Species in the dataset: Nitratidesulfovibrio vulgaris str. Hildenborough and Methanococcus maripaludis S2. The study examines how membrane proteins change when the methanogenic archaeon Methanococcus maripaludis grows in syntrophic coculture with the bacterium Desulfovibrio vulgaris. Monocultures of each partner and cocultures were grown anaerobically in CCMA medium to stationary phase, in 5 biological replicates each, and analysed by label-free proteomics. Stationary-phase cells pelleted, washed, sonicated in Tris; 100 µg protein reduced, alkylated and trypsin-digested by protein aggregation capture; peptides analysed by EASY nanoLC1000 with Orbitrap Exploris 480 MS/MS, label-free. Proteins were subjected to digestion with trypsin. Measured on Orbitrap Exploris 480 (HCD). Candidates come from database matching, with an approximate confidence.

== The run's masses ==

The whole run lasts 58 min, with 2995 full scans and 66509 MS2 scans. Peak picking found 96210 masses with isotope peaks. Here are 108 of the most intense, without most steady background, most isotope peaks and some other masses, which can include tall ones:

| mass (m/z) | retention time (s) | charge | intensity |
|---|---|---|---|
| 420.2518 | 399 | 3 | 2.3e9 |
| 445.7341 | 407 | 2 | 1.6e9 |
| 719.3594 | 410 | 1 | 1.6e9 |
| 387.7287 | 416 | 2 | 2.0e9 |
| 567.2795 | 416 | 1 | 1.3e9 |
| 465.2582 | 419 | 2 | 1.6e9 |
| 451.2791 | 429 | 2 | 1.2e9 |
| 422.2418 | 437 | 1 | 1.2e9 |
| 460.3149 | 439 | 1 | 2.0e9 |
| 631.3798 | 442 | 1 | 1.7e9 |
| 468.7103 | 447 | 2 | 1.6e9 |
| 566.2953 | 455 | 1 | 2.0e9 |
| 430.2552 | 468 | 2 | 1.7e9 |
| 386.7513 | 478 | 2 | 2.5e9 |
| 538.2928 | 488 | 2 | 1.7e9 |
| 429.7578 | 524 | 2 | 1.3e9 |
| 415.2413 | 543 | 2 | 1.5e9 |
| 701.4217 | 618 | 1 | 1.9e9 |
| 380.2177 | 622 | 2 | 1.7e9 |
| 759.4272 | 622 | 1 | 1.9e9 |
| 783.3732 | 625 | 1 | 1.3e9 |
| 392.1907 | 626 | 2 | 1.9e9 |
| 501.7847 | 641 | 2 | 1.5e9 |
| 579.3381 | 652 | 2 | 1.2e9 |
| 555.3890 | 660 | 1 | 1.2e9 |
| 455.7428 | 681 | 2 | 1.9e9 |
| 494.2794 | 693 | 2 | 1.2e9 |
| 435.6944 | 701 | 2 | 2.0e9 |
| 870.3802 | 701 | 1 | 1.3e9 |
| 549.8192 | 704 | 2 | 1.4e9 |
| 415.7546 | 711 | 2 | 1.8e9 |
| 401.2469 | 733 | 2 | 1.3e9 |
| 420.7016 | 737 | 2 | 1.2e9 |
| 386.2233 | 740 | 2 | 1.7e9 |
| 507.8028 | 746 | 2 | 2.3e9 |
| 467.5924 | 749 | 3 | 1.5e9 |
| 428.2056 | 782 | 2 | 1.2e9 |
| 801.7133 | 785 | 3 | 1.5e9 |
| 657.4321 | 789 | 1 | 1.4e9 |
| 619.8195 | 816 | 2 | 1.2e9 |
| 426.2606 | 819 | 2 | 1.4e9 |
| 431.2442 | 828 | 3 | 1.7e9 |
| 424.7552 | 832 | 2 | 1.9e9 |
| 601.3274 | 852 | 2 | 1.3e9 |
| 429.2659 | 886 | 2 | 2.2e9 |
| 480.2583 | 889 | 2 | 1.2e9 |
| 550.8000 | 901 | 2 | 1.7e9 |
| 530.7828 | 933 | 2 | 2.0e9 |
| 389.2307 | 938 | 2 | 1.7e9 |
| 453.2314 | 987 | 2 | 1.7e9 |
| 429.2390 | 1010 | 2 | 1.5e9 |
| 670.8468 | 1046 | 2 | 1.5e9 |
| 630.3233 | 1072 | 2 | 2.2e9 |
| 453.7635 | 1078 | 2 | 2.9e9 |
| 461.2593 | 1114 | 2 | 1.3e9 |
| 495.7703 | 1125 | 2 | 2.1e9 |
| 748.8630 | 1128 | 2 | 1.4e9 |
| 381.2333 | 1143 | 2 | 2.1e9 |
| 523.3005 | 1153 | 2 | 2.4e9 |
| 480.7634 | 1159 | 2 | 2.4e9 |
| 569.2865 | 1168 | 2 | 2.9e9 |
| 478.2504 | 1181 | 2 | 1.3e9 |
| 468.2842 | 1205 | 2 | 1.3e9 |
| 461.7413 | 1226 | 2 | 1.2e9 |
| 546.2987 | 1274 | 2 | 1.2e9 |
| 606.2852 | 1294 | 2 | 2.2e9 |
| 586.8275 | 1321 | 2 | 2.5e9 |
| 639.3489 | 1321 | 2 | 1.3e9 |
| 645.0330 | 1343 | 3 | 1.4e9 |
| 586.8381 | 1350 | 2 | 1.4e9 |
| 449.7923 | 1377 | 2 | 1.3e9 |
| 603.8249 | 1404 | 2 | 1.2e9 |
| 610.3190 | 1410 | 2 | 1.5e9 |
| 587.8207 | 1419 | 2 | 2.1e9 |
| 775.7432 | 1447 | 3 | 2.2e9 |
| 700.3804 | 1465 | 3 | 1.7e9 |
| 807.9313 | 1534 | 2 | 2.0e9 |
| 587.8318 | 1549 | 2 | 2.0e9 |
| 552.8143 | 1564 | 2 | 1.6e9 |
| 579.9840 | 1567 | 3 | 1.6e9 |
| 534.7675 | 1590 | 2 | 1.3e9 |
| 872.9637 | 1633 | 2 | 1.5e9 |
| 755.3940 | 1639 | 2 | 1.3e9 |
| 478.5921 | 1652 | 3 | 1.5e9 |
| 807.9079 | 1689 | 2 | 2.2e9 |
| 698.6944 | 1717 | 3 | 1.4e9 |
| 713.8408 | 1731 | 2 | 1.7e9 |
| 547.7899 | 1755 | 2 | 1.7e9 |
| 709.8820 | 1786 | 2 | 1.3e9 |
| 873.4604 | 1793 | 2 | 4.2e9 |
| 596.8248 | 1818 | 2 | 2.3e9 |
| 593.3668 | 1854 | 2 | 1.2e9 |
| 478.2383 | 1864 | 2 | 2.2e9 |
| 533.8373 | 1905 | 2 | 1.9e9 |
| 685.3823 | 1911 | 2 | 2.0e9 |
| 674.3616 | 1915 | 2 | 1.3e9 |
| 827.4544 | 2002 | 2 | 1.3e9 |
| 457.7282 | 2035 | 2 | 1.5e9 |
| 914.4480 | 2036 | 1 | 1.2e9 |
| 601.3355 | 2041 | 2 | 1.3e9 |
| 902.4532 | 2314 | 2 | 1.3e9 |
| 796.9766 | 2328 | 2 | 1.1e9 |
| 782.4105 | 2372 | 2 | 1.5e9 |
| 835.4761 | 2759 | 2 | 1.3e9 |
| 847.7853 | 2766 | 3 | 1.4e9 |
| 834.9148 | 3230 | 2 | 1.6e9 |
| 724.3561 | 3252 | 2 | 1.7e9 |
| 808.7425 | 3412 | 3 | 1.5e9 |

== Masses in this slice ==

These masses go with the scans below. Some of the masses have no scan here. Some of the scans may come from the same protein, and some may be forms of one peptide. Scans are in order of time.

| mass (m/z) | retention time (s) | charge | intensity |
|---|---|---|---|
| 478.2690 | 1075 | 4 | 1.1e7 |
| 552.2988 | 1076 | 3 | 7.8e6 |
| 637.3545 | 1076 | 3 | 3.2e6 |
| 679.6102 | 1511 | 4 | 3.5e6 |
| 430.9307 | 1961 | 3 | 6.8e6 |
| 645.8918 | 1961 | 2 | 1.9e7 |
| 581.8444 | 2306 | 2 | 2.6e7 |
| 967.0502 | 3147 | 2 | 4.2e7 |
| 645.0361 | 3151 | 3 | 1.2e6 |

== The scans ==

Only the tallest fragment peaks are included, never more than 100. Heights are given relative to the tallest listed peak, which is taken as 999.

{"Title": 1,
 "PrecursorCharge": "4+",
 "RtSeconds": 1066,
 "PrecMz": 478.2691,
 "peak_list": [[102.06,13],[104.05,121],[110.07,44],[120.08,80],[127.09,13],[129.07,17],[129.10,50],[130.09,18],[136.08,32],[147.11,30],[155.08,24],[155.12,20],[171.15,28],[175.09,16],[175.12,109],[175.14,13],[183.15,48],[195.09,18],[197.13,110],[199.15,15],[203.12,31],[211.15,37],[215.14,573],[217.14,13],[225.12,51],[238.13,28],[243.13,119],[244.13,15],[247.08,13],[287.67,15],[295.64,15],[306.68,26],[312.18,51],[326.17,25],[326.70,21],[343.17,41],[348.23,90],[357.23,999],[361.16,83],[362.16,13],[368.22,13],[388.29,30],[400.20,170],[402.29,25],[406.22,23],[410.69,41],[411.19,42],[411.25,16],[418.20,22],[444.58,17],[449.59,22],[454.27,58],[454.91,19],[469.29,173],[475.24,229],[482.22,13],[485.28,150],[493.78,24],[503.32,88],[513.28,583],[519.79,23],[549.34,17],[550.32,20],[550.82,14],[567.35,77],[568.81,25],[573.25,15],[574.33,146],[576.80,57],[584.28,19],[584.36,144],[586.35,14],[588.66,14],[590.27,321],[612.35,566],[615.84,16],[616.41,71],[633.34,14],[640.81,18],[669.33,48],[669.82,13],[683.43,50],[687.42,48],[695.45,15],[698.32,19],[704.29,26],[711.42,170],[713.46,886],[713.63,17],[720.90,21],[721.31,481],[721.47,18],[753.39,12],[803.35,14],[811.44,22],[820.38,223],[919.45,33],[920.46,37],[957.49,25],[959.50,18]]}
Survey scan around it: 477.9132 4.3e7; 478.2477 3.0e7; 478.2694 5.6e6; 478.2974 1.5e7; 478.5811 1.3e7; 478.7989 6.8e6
Proposed sequence: FGHKPLMINNAIGDKVR - fairly high, 90%
Fragment ions:
y(5) 574.33
immonium M 104.05
y(1) 175.12
immonium F 120.08
b(10)^2 576.80
y(6) 687.42
immonium H 110.07
y(3) 402.29
y(9)^2 493.78
b(9)^2 519.79
b(7)^2 406.22
b(7) 811.44
y(13)^2 720.90
y(10)^2 550.32
y(11)^2 615.84
y(5)^2 287.67
Probable co-eluting peptide: RADGIVVMDYHR, charge 3, m/z 477.91; its peaks: y(2) 312.18, b(3) 343.17, b(4) 400.20, y(3) 475.24, b(5) 513.28, y(4) 590.27, b(6) 612.35, b(7) 711.42, y(5) 721.31, y(6) 820.38, y(7) 919.45, b(9) 957.49

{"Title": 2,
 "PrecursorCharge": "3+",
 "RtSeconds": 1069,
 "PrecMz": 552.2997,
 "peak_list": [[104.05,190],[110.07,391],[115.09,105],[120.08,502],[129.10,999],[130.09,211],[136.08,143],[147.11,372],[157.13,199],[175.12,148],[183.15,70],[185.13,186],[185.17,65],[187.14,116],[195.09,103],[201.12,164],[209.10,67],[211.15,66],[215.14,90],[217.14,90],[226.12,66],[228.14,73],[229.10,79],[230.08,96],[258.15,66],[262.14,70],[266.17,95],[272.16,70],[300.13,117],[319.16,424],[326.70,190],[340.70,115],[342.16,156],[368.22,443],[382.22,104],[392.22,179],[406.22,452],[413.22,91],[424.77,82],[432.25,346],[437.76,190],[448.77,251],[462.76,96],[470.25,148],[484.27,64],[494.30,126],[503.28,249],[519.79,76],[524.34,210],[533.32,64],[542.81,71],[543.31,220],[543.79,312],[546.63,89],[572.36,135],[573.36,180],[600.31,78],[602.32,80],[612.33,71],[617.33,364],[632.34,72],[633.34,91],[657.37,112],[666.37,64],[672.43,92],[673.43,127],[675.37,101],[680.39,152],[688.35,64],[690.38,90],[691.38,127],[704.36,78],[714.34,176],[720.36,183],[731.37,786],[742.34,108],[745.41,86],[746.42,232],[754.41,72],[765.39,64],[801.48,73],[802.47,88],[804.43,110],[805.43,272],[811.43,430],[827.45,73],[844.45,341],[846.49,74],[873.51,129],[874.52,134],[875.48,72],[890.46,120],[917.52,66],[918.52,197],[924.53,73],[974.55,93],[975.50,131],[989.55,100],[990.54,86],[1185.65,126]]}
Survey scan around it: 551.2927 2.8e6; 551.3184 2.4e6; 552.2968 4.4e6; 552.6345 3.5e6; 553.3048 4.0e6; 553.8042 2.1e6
Relative to scan 1, this peptide measures about 255.17 Da lighter. Recurring here: scan 1's b(7), b(7)^2 and b(9)^2. Shifted by that mass: scan 1's y(3) to 147.11 (y(1) here), y(5) to 319.16 (y(3) here), y(6) to 432.25 (y(4) here).
Proposed sequence: FGHKPLMINNAIGDK - high, 99%
Fragment ions:
y(1)-H2O 129.10
y(7) 731.37
immonium F 120.08
b(7)^2 406.22
b(7) 811.43
y(3) 319.16
immonium H 110.07
y(1) 147.11
y(6) 617.33
y(4) 432.25
y(8) 844.45
y(5) 503.28
y(1)-NH3 130.09
internal AI-CO 157.13
immonium M 104.05
internal AI 185.13
y(7)-NH3 714.34
b(3) 342.16
b(6) 680.39
b(4) 470.25
y(9) 975.50
y(11) 1185.65
internal NNA 300.13
b(6)^2 340.70
y(12)^2 657.37
internal GH 195.09
b(8)^2 462.76
p-NH3^3 546.63
y(14)-H2O^2 745.41
internal NN 229.10
y(6)-NH3 600.31
b(9)^2 519.79
internal IN 228.14
b(8) 924.53
y(14)^2 754.41
b(11)^2 612.33
y(2) 262.14
internal PL-CO 183.15
internal PL 211.15
y(13)^3 484.27

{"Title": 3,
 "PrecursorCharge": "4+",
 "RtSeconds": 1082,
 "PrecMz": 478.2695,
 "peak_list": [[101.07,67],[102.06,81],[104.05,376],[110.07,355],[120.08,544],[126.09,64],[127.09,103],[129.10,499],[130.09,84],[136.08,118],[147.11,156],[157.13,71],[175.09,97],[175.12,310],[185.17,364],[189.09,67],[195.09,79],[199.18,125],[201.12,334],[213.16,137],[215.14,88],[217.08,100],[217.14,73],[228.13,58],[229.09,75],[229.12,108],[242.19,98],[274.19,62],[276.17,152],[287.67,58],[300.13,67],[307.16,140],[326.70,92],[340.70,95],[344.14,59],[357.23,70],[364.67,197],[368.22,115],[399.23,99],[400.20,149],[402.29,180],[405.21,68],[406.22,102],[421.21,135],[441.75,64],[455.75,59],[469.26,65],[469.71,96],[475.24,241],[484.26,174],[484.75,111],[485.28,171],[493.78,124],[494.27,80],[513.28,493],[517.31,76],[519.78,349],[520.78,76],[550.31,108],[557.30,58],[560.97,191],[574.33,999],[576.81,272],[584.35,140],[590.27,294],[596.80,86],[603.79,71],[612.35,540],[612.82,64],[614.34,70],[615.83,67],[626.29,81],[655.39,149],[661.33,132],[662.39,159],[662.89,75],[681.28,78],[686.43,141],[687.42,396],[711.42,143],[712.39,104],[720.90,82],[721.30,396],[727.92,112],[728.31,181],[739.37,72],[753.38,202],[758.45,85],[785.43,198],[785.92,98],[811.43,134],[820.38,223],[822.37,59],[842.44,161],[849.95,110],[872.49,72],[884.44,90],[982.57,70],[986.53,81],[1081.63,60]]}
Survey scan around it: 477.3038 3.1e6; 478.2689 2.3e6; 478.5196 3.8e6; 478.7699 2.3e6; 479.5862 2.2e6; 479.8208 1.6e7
The same precursor as scan 1 and at about the same time. Recurring here: scan 1's y(3), y(5), y(5)^2, y(6), y(9)^2, y(10)^2, y(11)^2 and y(13)^2.
Proposed sequence: FGHKPLMINNAIGDKVR - high, 99%
Fragment ions:
y(5) 574.33
immonium F 120.08
y(6) 687.42
immonium M 104.05
immonium H 110.07
b(9)^2 519.78
y(1) 175.12
b(10)^2 576.81
y(3) 402.29
b(7) 811.43
y(9)^2 493.78
y(10)^2 550.31
y(13)-NH3^2 712.39
b(7)^2 406.22
b(6)^2 340.70
y(7) 758.45
y(13)^2 720.90
y(9) 986.53
y(4) 517.31
y(8) 872.49
y(11)^2 615.83
internal NNA 300.13
y(2) 274.19
y(10)-H2O 1081.63
y(5)^2 287.67
y(5)-NH3 557.30
Probable co-eluting peptide: RADGIVVMDYHR, charge 3, m/z 477.91; its peaks: b(4) 400.20, y(3) 475.24, b(5) 513.28, y(4) 590.27, b(6) 612.35, y(6) 820.38

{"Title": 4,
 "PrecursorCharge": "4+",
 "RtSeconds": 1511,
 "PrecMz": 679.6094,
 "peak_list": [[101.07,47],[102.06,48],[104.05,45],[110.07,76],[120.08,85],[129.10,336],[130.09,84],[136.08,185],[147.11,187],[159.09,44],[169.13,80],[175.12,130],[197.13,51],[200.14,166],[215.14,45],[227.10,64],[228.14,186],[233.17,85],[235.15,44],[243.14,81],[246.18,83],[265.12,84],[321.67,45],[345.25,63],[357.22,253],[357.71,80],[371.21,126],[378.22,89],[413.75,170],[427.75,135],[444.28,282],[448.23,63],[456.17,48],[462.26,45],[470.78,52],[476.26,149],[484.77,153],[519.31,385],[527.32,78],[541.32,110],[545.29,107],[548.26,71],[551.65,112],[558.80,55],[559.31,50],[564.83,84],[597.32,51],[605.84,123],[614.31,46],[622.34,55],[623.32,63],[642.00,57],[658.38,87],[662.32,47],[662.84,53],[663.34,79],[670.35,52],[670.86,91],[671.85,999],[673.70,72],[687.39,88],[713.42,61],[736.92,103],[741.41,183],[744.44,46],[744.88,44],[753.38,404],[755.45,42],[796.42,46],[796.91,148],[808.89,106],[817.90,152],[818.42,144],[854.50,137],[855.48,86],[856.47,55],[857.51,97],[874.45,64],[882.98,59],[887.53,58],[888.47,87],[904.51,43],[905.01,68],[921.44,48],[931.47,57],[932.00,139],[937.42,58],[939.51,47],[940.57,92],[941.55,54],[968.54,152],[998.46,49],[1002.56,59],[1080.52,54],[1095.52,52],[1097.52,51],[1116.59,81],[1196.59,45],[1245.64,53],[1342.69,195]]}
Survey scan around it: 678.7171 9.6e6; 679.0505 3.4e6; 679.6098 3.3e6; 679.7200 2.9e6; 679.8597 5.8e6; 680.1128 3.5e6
Proposed sequence: RKEMPVLNIEYPENDEDAKVVVK - high, 99%
Fragment ions:
y(12)^2 671.85
y(13)^2 753.38
y(1)-H2O 129.10
y(12) 1342.69
y(1) 147.11
internal LN 228.14
immonium Y 136.08
b(6) 741.41
internal AK 200.14
b(8)^2 484.77
y(14)^2 817.90
b(8) 968.54
b(8)-NH3^2 476.26
b(7) 854.50
b(7)^2 427.75
b(6)^2 371.21
b(10)^2 605.84
b(9)^2 541.32
b(4) 545.29
y(14)-H2O^2 808.89
y(1)-NH3 130.09
y(2) 246.18
internal IE 243.14
y(10) 1116.59
internal PV-CO 169.13
y(12)-NH3^2 663.34
internal PE 227.10
y(15)^2 874.45
y(12)^3 448.23
y(3) 345.25
y(11)^2 623.32
a(6) 713.42
y(9) 1002.56
y(8) 887.53
y(16)^2 931.47
y(10)^2 558.80
y(11) 1245.64
y(12)-H2O^2 662.84
b(10)-NH3^2 597.32
internal PV 197.13
immonium E 102.06
internal PEND 456.17
y(11)-H2O^2 614.31
b(5)^2 321.67
immonium M 104.05
internal IE-CO 215.14
y(13)-NH3^2 744.88

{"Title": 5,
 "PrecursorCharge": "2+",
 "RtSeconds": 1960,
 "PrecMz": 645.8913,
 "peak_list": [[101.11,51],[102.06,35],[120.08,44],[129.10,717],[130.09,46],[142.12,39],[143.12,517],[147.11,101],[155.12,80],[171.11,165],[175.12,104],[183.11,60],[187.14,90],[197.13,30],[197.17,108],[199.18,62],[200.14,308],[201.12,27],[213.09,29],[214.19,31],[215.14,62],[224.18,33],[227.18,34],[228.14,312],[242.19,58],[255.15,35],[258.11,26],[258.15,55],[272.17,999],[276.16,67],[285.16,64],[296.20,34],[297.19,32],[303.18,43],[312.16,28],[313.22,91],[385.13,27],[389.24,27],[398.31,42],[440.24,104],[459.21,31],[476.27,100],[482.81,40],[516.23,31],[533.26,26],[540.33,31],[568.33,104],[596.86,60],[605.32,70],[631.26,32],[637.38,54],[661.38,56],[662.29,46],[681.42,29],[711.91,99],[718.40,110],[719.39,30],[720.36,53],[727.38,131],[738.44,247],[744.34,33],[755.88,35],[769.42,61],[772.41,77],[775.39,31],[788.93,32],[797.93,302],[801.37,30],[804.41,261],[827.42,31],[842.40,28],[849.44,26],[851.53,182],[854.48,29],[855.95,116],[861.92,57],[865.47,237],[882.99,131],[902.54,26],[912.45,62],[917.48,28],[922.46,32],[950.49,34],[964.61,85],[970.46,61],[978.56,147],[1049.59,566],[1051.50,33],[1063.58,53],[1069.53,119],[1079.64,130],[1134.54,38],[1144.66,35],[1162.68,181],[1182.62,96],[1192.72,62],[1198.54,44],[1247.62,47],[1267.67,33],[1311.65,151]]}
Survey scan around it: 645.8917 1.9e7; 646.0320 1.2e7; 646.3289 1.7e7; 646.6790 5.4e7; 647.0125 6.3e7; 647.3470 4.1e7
Proposed sequence: KIALFLESLEK - high, 99%
Fragment ions:
y(1)-H2O 129.10
y(9) 1049.59
y(7) 865.47
y(10) 1162.68
y(8) 978.56
y(6) 718.40
y(1) 147.11
y(4) 476.27
b(3) 313.22
y(5) 605.32
y(2) 276.16
b(2) 242.19
y(2)-H2O 258.15
p-NH3^2 637.38
a(1) 101.11
y(1)-NH3 130.09
immonium F 120.08
immonium E 102.06
b(10) 1144.66
b(3)-NH3 296.20
b(2)-H2O 224.18
a(2) 214.19
internal ESLE 459.21
y(3) 389.24
b(8) 902.54
Probable co-eluting peptide: ITDPAKLM[+15.9949]EFIEQEEK, charge 3, m/z 646.33; its peaks: b(2) 215.14, y(4) 533.26, y(6) 775.39, y(7) 922.46, y(8) 1051.50, y(9) 1198.54

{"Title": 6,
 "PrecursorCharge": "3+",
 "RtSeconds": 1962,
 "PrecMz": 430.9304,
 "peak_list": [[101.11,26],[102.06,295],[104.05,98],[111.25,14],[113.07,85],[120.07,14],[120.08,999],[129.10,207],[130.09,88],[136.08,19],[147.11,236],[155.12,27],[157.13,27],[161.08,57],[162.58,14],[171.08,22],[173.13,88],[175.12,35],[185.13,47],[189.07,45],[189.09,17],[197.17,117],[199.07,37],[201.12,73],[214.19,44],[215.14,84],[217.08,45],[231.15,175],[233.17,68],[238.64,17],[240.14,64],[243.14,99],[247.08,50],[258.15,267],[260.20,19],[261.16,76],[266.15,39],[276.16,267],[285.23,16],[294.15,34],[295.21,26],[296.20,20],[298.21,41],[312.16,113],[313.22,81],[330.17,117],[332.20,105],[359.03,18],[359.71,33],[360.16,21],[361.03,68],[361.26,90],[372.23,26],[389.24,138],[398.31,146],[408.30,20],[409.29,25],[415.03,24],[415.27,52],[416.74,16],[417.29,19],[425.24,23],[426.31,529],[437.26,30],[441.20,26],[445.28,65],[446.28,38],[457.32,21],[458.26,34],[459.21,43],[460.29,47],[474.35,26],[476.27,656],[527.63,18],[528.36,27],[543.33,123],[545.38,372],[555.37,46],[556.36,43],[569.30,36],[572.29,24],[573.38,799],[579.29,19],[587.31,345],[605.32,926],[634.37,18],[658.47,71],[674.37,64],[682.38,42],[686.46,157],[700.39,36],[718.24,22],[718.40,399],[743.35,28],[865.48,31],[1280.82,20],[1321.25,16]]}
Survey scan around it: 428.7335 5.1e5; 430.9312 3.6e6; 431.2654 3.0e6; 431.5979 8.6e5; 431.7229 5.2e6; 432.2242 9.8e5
The same neutral mass as scan 5, in a different charge state and at about the same time. Shared peaks include scan 5's b(3), y(1), y(2), y(3), y(4), y(5), y(6) and y(7).
Proposed sequence: KIALFLESLEK - high, 99%
Fragment ions:
immonium F 120.08
y(5) 605.32
b(5) 573.38
y(4) 476.27
b(4) 426.31
y(6) 718.40
a(5) 545.38
y(5)-H2O 587.31
immonium E 102.06
y(2)-H2O 258.15
y(2) 276.16
y(1) 147.11
y(1)-H2O 129.10
b(6) 686.46
a(4) 398.31
y(3) 389.24
internal LES 330.17
internal LES-H2O 312.16
internal LE 243.14
internal SL-CO 173.13
y(1)-NH3 130.09
internal LE-CO 215.14
b(3) 313.22
internal LF 261.16
internal SL 201.12
a(6) 658.47
internal LF-CO 233.17
internal IALF 445.28
internal IA 185.13
b(5)-H2O 555.37
internal ES 217.08
a(2) 214.19
internal ESLE 459.21
internal IAL 298.21
internal ES-H2O 199.07
y(6)-H2O 700.39
y(4)-H2O 458.26
y(6)^2 359.71
y(7) 865.48
internal IA-CO 157.13
a(1) 101.11
b(3)-H2O 295.21
b(3)-NH3 296.20
b(4)-H2O 408.30
y(4)^2 238.64
internal ES-CO 189.09
a(3) 285.23

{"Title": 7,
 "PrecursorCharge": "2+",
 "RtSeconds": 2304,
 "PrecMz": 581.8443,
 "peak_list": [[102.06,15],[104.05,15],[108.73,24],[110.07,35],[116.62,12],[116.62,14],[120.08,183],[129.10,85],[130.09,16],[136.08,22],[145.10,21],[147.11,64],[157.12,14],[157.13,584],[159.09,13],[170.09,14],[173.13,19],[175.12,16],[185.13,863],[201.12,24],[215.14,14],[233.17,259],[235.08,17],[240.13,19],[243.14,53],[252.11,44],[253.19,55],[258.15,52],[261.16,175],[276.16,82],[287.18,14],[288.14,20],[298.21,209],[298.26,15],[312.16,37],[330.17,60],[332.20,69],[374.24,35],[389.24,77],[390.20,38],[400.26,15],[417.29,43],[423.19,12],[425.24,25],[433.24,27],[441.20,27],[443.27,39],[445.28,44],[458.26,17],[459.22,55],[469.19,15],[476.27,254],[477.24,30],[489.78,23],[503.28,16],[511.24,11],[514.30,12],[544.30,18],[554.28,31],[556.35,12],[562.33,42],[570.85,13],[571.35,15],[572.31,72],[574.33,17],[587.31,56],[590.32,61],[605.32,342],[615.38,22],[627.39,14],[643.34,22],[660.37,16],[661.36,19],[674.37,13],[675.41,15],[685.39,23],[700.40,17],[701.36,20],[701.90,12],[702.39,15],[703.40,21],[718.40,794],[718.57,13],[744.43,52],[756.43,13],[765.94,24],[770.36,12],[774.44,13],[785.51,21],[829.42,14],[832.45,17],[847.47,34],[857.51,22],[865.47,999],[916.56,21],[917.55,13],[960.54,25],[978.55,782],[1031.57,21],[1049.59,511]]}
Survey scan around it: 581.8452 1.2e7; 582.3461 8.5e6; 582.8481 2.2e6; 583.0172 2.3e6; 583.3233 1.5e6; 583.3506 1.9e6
Against scan 5, the neutral mass is about 128.09 Da lighter. Shared peaks include that scan's y(2), y(3), y(4), y(5), y(6), y(7), y(8) and y(9). Moved by the same mass: that scan's b(3) to 185.13 (b(2) here), b(8) to 774.44 (b(7) here).
Proposed sequence: IALFLESLEK - high, 99%
Fragment ions:
y(7) 865.47
b(2) 185.13
y(6) 718.40
y(8) 978.55
a(2) 157.13
y(9) 1049.59
y(5) 605.32
internal LF-CO 233.17
y(4) 476.27
b(3) 298.21
immonium F 120.08
internal LF 261.16
y(1)-H2O 129.10
y(2) 276.16
y(3) 389.24
internal ALF 332.20
y(1) 147.11
internal LES 330.17
y(5)-H2O 587.31
internal LE 243.14
y(2)-H2O 258.15
b(4) 445.28
a(4) 417.29
internal FLE 390.20
internal LES-H2O 312.16
internal LFL 374.24
internal FLES 477.24
y(7)^2 433.24
y(8)-H2O 960.54
internal SL 201.12
y(8)^2 489.78
y(9)-H2O 1031.57
internal SL-CO 173.13
y(6)-H2O 700.40
y(4)-H2O 458.26
internal LFLE 503.28
y(1)-NH3 130.09
immonium E 102.06
internal LE-CO 215.14
b(7)-H2O 756.43
b(7) 774.44

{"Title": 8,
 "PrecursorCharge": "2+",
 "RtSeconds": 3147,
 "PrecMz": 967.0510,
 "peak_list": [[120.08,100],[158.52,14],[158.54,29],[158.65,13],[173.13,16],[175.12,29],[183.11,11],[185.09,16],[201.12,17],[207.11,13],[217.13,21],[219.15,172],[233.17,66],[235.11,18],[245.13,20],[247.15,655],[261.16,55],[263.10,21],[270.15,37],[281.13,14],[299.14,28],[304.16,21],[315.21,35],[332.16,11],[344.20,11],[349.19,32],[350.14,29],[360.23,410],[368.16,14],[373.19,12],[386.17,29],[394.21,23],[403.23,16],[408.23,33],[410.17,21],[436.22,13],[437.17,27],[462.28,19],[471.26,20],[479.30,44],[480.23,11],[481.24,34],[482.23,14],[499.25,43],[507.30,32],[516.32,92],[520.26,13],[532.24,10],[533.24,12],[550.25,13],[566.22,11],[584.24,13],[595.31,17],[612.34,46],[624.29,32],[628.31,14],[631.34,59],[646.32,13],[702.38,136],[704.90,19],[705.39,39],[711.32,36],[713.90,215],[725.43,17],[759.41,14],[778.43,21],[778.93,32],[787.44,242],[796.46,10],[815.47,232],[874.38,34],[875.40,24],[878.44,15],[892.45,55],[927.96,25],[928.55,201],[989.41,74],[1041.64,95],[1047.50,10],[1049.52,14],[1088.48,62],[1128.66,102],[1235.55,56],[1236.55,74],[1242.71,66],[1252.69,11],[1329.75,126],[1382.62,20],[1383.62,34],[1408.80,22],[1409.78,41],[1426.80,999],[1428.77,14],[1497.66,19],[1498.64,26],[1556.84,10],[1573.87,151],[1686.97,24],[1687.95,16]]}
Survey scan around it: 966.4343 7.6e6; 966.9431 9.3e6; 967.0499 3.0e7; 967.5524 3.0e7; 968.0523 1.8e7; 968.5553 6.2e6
Proposed sequence: VFIFPSNSLILADLVER - high, 99%
Fragment ions:
y(13) 1426.80
b(2) 247.15
b(3) 360.23
y(14)^2 787.44
y(7) 815.47
y(13)^2 713.90
y(8) 928.55
a(2) 219.15
y(14) 1573.87
y(6) 702.38
y(12) 1329.75
y(10) 1128.66
immonium F 120.08
y(9) 1041.64
y(4) 516.32
y(11) 1242.71
internal FI-CO 233.17
y(5) 631.34
internal FI 261.16
internal PSNSLI 612.34
a(4) 479.30
internal PSNSL 499.25
y(13)-NH3 1409.78
y(13)-NH3^2 705.39
internal FIF 408.23
y(14)-NH3^2 778.93
b(4) 507.30
y(1) 175.12
internal PSNS 386.17
internal PSN 299.14
y(15) 1686.97
y(14)-H2O^2 778.43
y(2) 304.16
internal FP-CO 217.13
internal FP 245.13
y(13)-H2O^2 704.90
y(3) 403.23
internal PS 185.09
internal PSN-H2O 281.13
internal FPS 332.16
y(14)-NH3 1556.84
Probable co-eluting peptide: ISSFDFFVDYSGSMAMK, charge 2, m/z 966.44; its peaks: b(2) 201.12, y(3) 349.19, y(4) 480.23, b(5) 550.25, y(6) 624.29, y(7) 711.32, y(9) 989.41, y(10) 1088.48, y(11) 1235.55, y(12) 1382.62

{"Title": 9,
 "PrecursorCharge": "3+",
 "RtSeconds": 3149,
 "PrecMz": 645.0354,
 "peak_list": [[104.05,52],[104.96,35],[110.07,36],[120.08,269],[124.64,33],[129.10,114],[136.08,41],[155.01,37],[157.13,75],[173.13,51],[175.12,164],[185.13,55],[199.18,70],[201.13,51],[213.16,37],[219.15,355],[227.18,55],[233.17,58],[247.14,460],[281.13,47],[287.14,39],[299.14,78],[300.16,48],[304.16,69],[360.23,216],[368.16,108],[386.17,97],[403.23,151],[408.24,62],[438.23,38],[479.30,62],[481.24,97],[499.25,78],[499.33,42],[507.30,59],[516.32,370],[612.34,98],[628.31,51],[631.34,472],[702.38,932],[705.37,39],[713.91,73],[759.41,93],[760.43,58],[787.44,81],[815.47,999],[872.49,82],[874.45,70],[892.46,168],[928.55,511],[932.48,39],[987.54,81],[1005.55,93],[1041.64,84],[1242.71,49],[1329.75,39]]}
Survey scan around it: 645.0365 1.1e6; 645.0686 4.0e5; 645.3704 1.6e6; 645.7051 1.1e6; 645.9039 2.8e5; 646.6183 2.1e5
Same neutral mass as scan 8, in a different charge state and at about the same time. Shared peaks include that scan's y(6), y(7), y(8), y(9), y(11), y(12), y(13)^2 and y(14)^2.
Proposed sequence: VFIFPSNSLILADLVER - high, 99%
Fragment ions:
y(7) 815.47
y(6) 702.38
y(8) 928.55
y(5) 631.34
b(2) 247.14
y(4) 516.32
a(2) 219.15
immonium F 120.08
b(3) 360.23
b(8) 892.46
y(1) 175.12
y(3) 403.23
internal PSNSLI 612.34
internal PSNS 386.17
b(9) 1005.55
y(9) 1041.64
y(14)^2 787.44
b(9)-H2O 987.54
internal PSN 299.14
internal PSNSL 499.25
internal LA-CO 157.13
y(13)^2 713.91
internal LI-CO 199.18
b(8)-H2O 874.45
y(2) 304.16
y(7)^2 408.24
a(4) 479.30
b(4) 507.30
internal LI 227.18
internal LA 185.13
internal SL-CO 173.13
internal SL 201.13
y(11) 1242.71
internal LAD 300.16
internal PSN-H2O 281.13
y(12) 1329.75
y(2)-NH3 287.14

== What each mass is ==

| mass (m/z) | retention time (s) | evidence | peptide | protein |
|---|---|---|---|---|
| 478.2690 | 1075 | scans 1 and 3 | FGHKPLMINNAIGDKVR | Conserved hypothetical archaeal protein (Q6M0F9) |
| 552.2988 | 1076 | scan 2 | FGHKPLMINNAIGDK | Conserved hypothetical archaeal protein (Q6M0F9) |
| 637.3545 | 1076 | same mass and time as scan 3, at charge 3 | FGHKPLMINNAIGDKVR | Conserved hypothetical archaeal protein (Q6M0F9) |
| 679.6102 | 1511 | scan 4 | RKEMPVLNIEYPENDEDAKVVVK | Conserved hypothetical archaeal protein (Q6M0F9) |
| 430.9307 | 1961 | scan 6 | KIALFLESLEK | Conserved hypothetical archaeal protein (Q6M0F9) |
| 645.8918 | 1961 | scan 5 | KIALFLESLEK | Conserved hypothetical archaeal protein (Q6M0F9) |
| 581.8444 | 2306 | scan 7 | IALFLESLEK | Conserved hypothetical archaeal protein (Q6M0F9) |
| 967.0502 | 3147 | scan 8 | VFIFPSNSLILADLVER | Conserved hypothetical archaeal protein (Q6M0F9) |
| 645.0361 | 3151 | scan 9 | VFIFPSNSLILADLVER | Conserved hypothetical archaeal protein (Q6M0F9) |

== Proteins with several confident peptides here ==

- Scans 1, 2, 3, 4, 5, 6, 7, 8 and 9: 6 peptides of Conserved hypothetical archaeal protein (MMP0312, Q6M0F9, Methanococcus maripaludis). These scans cover residues 4-37 and 113-146 of its 146 residues.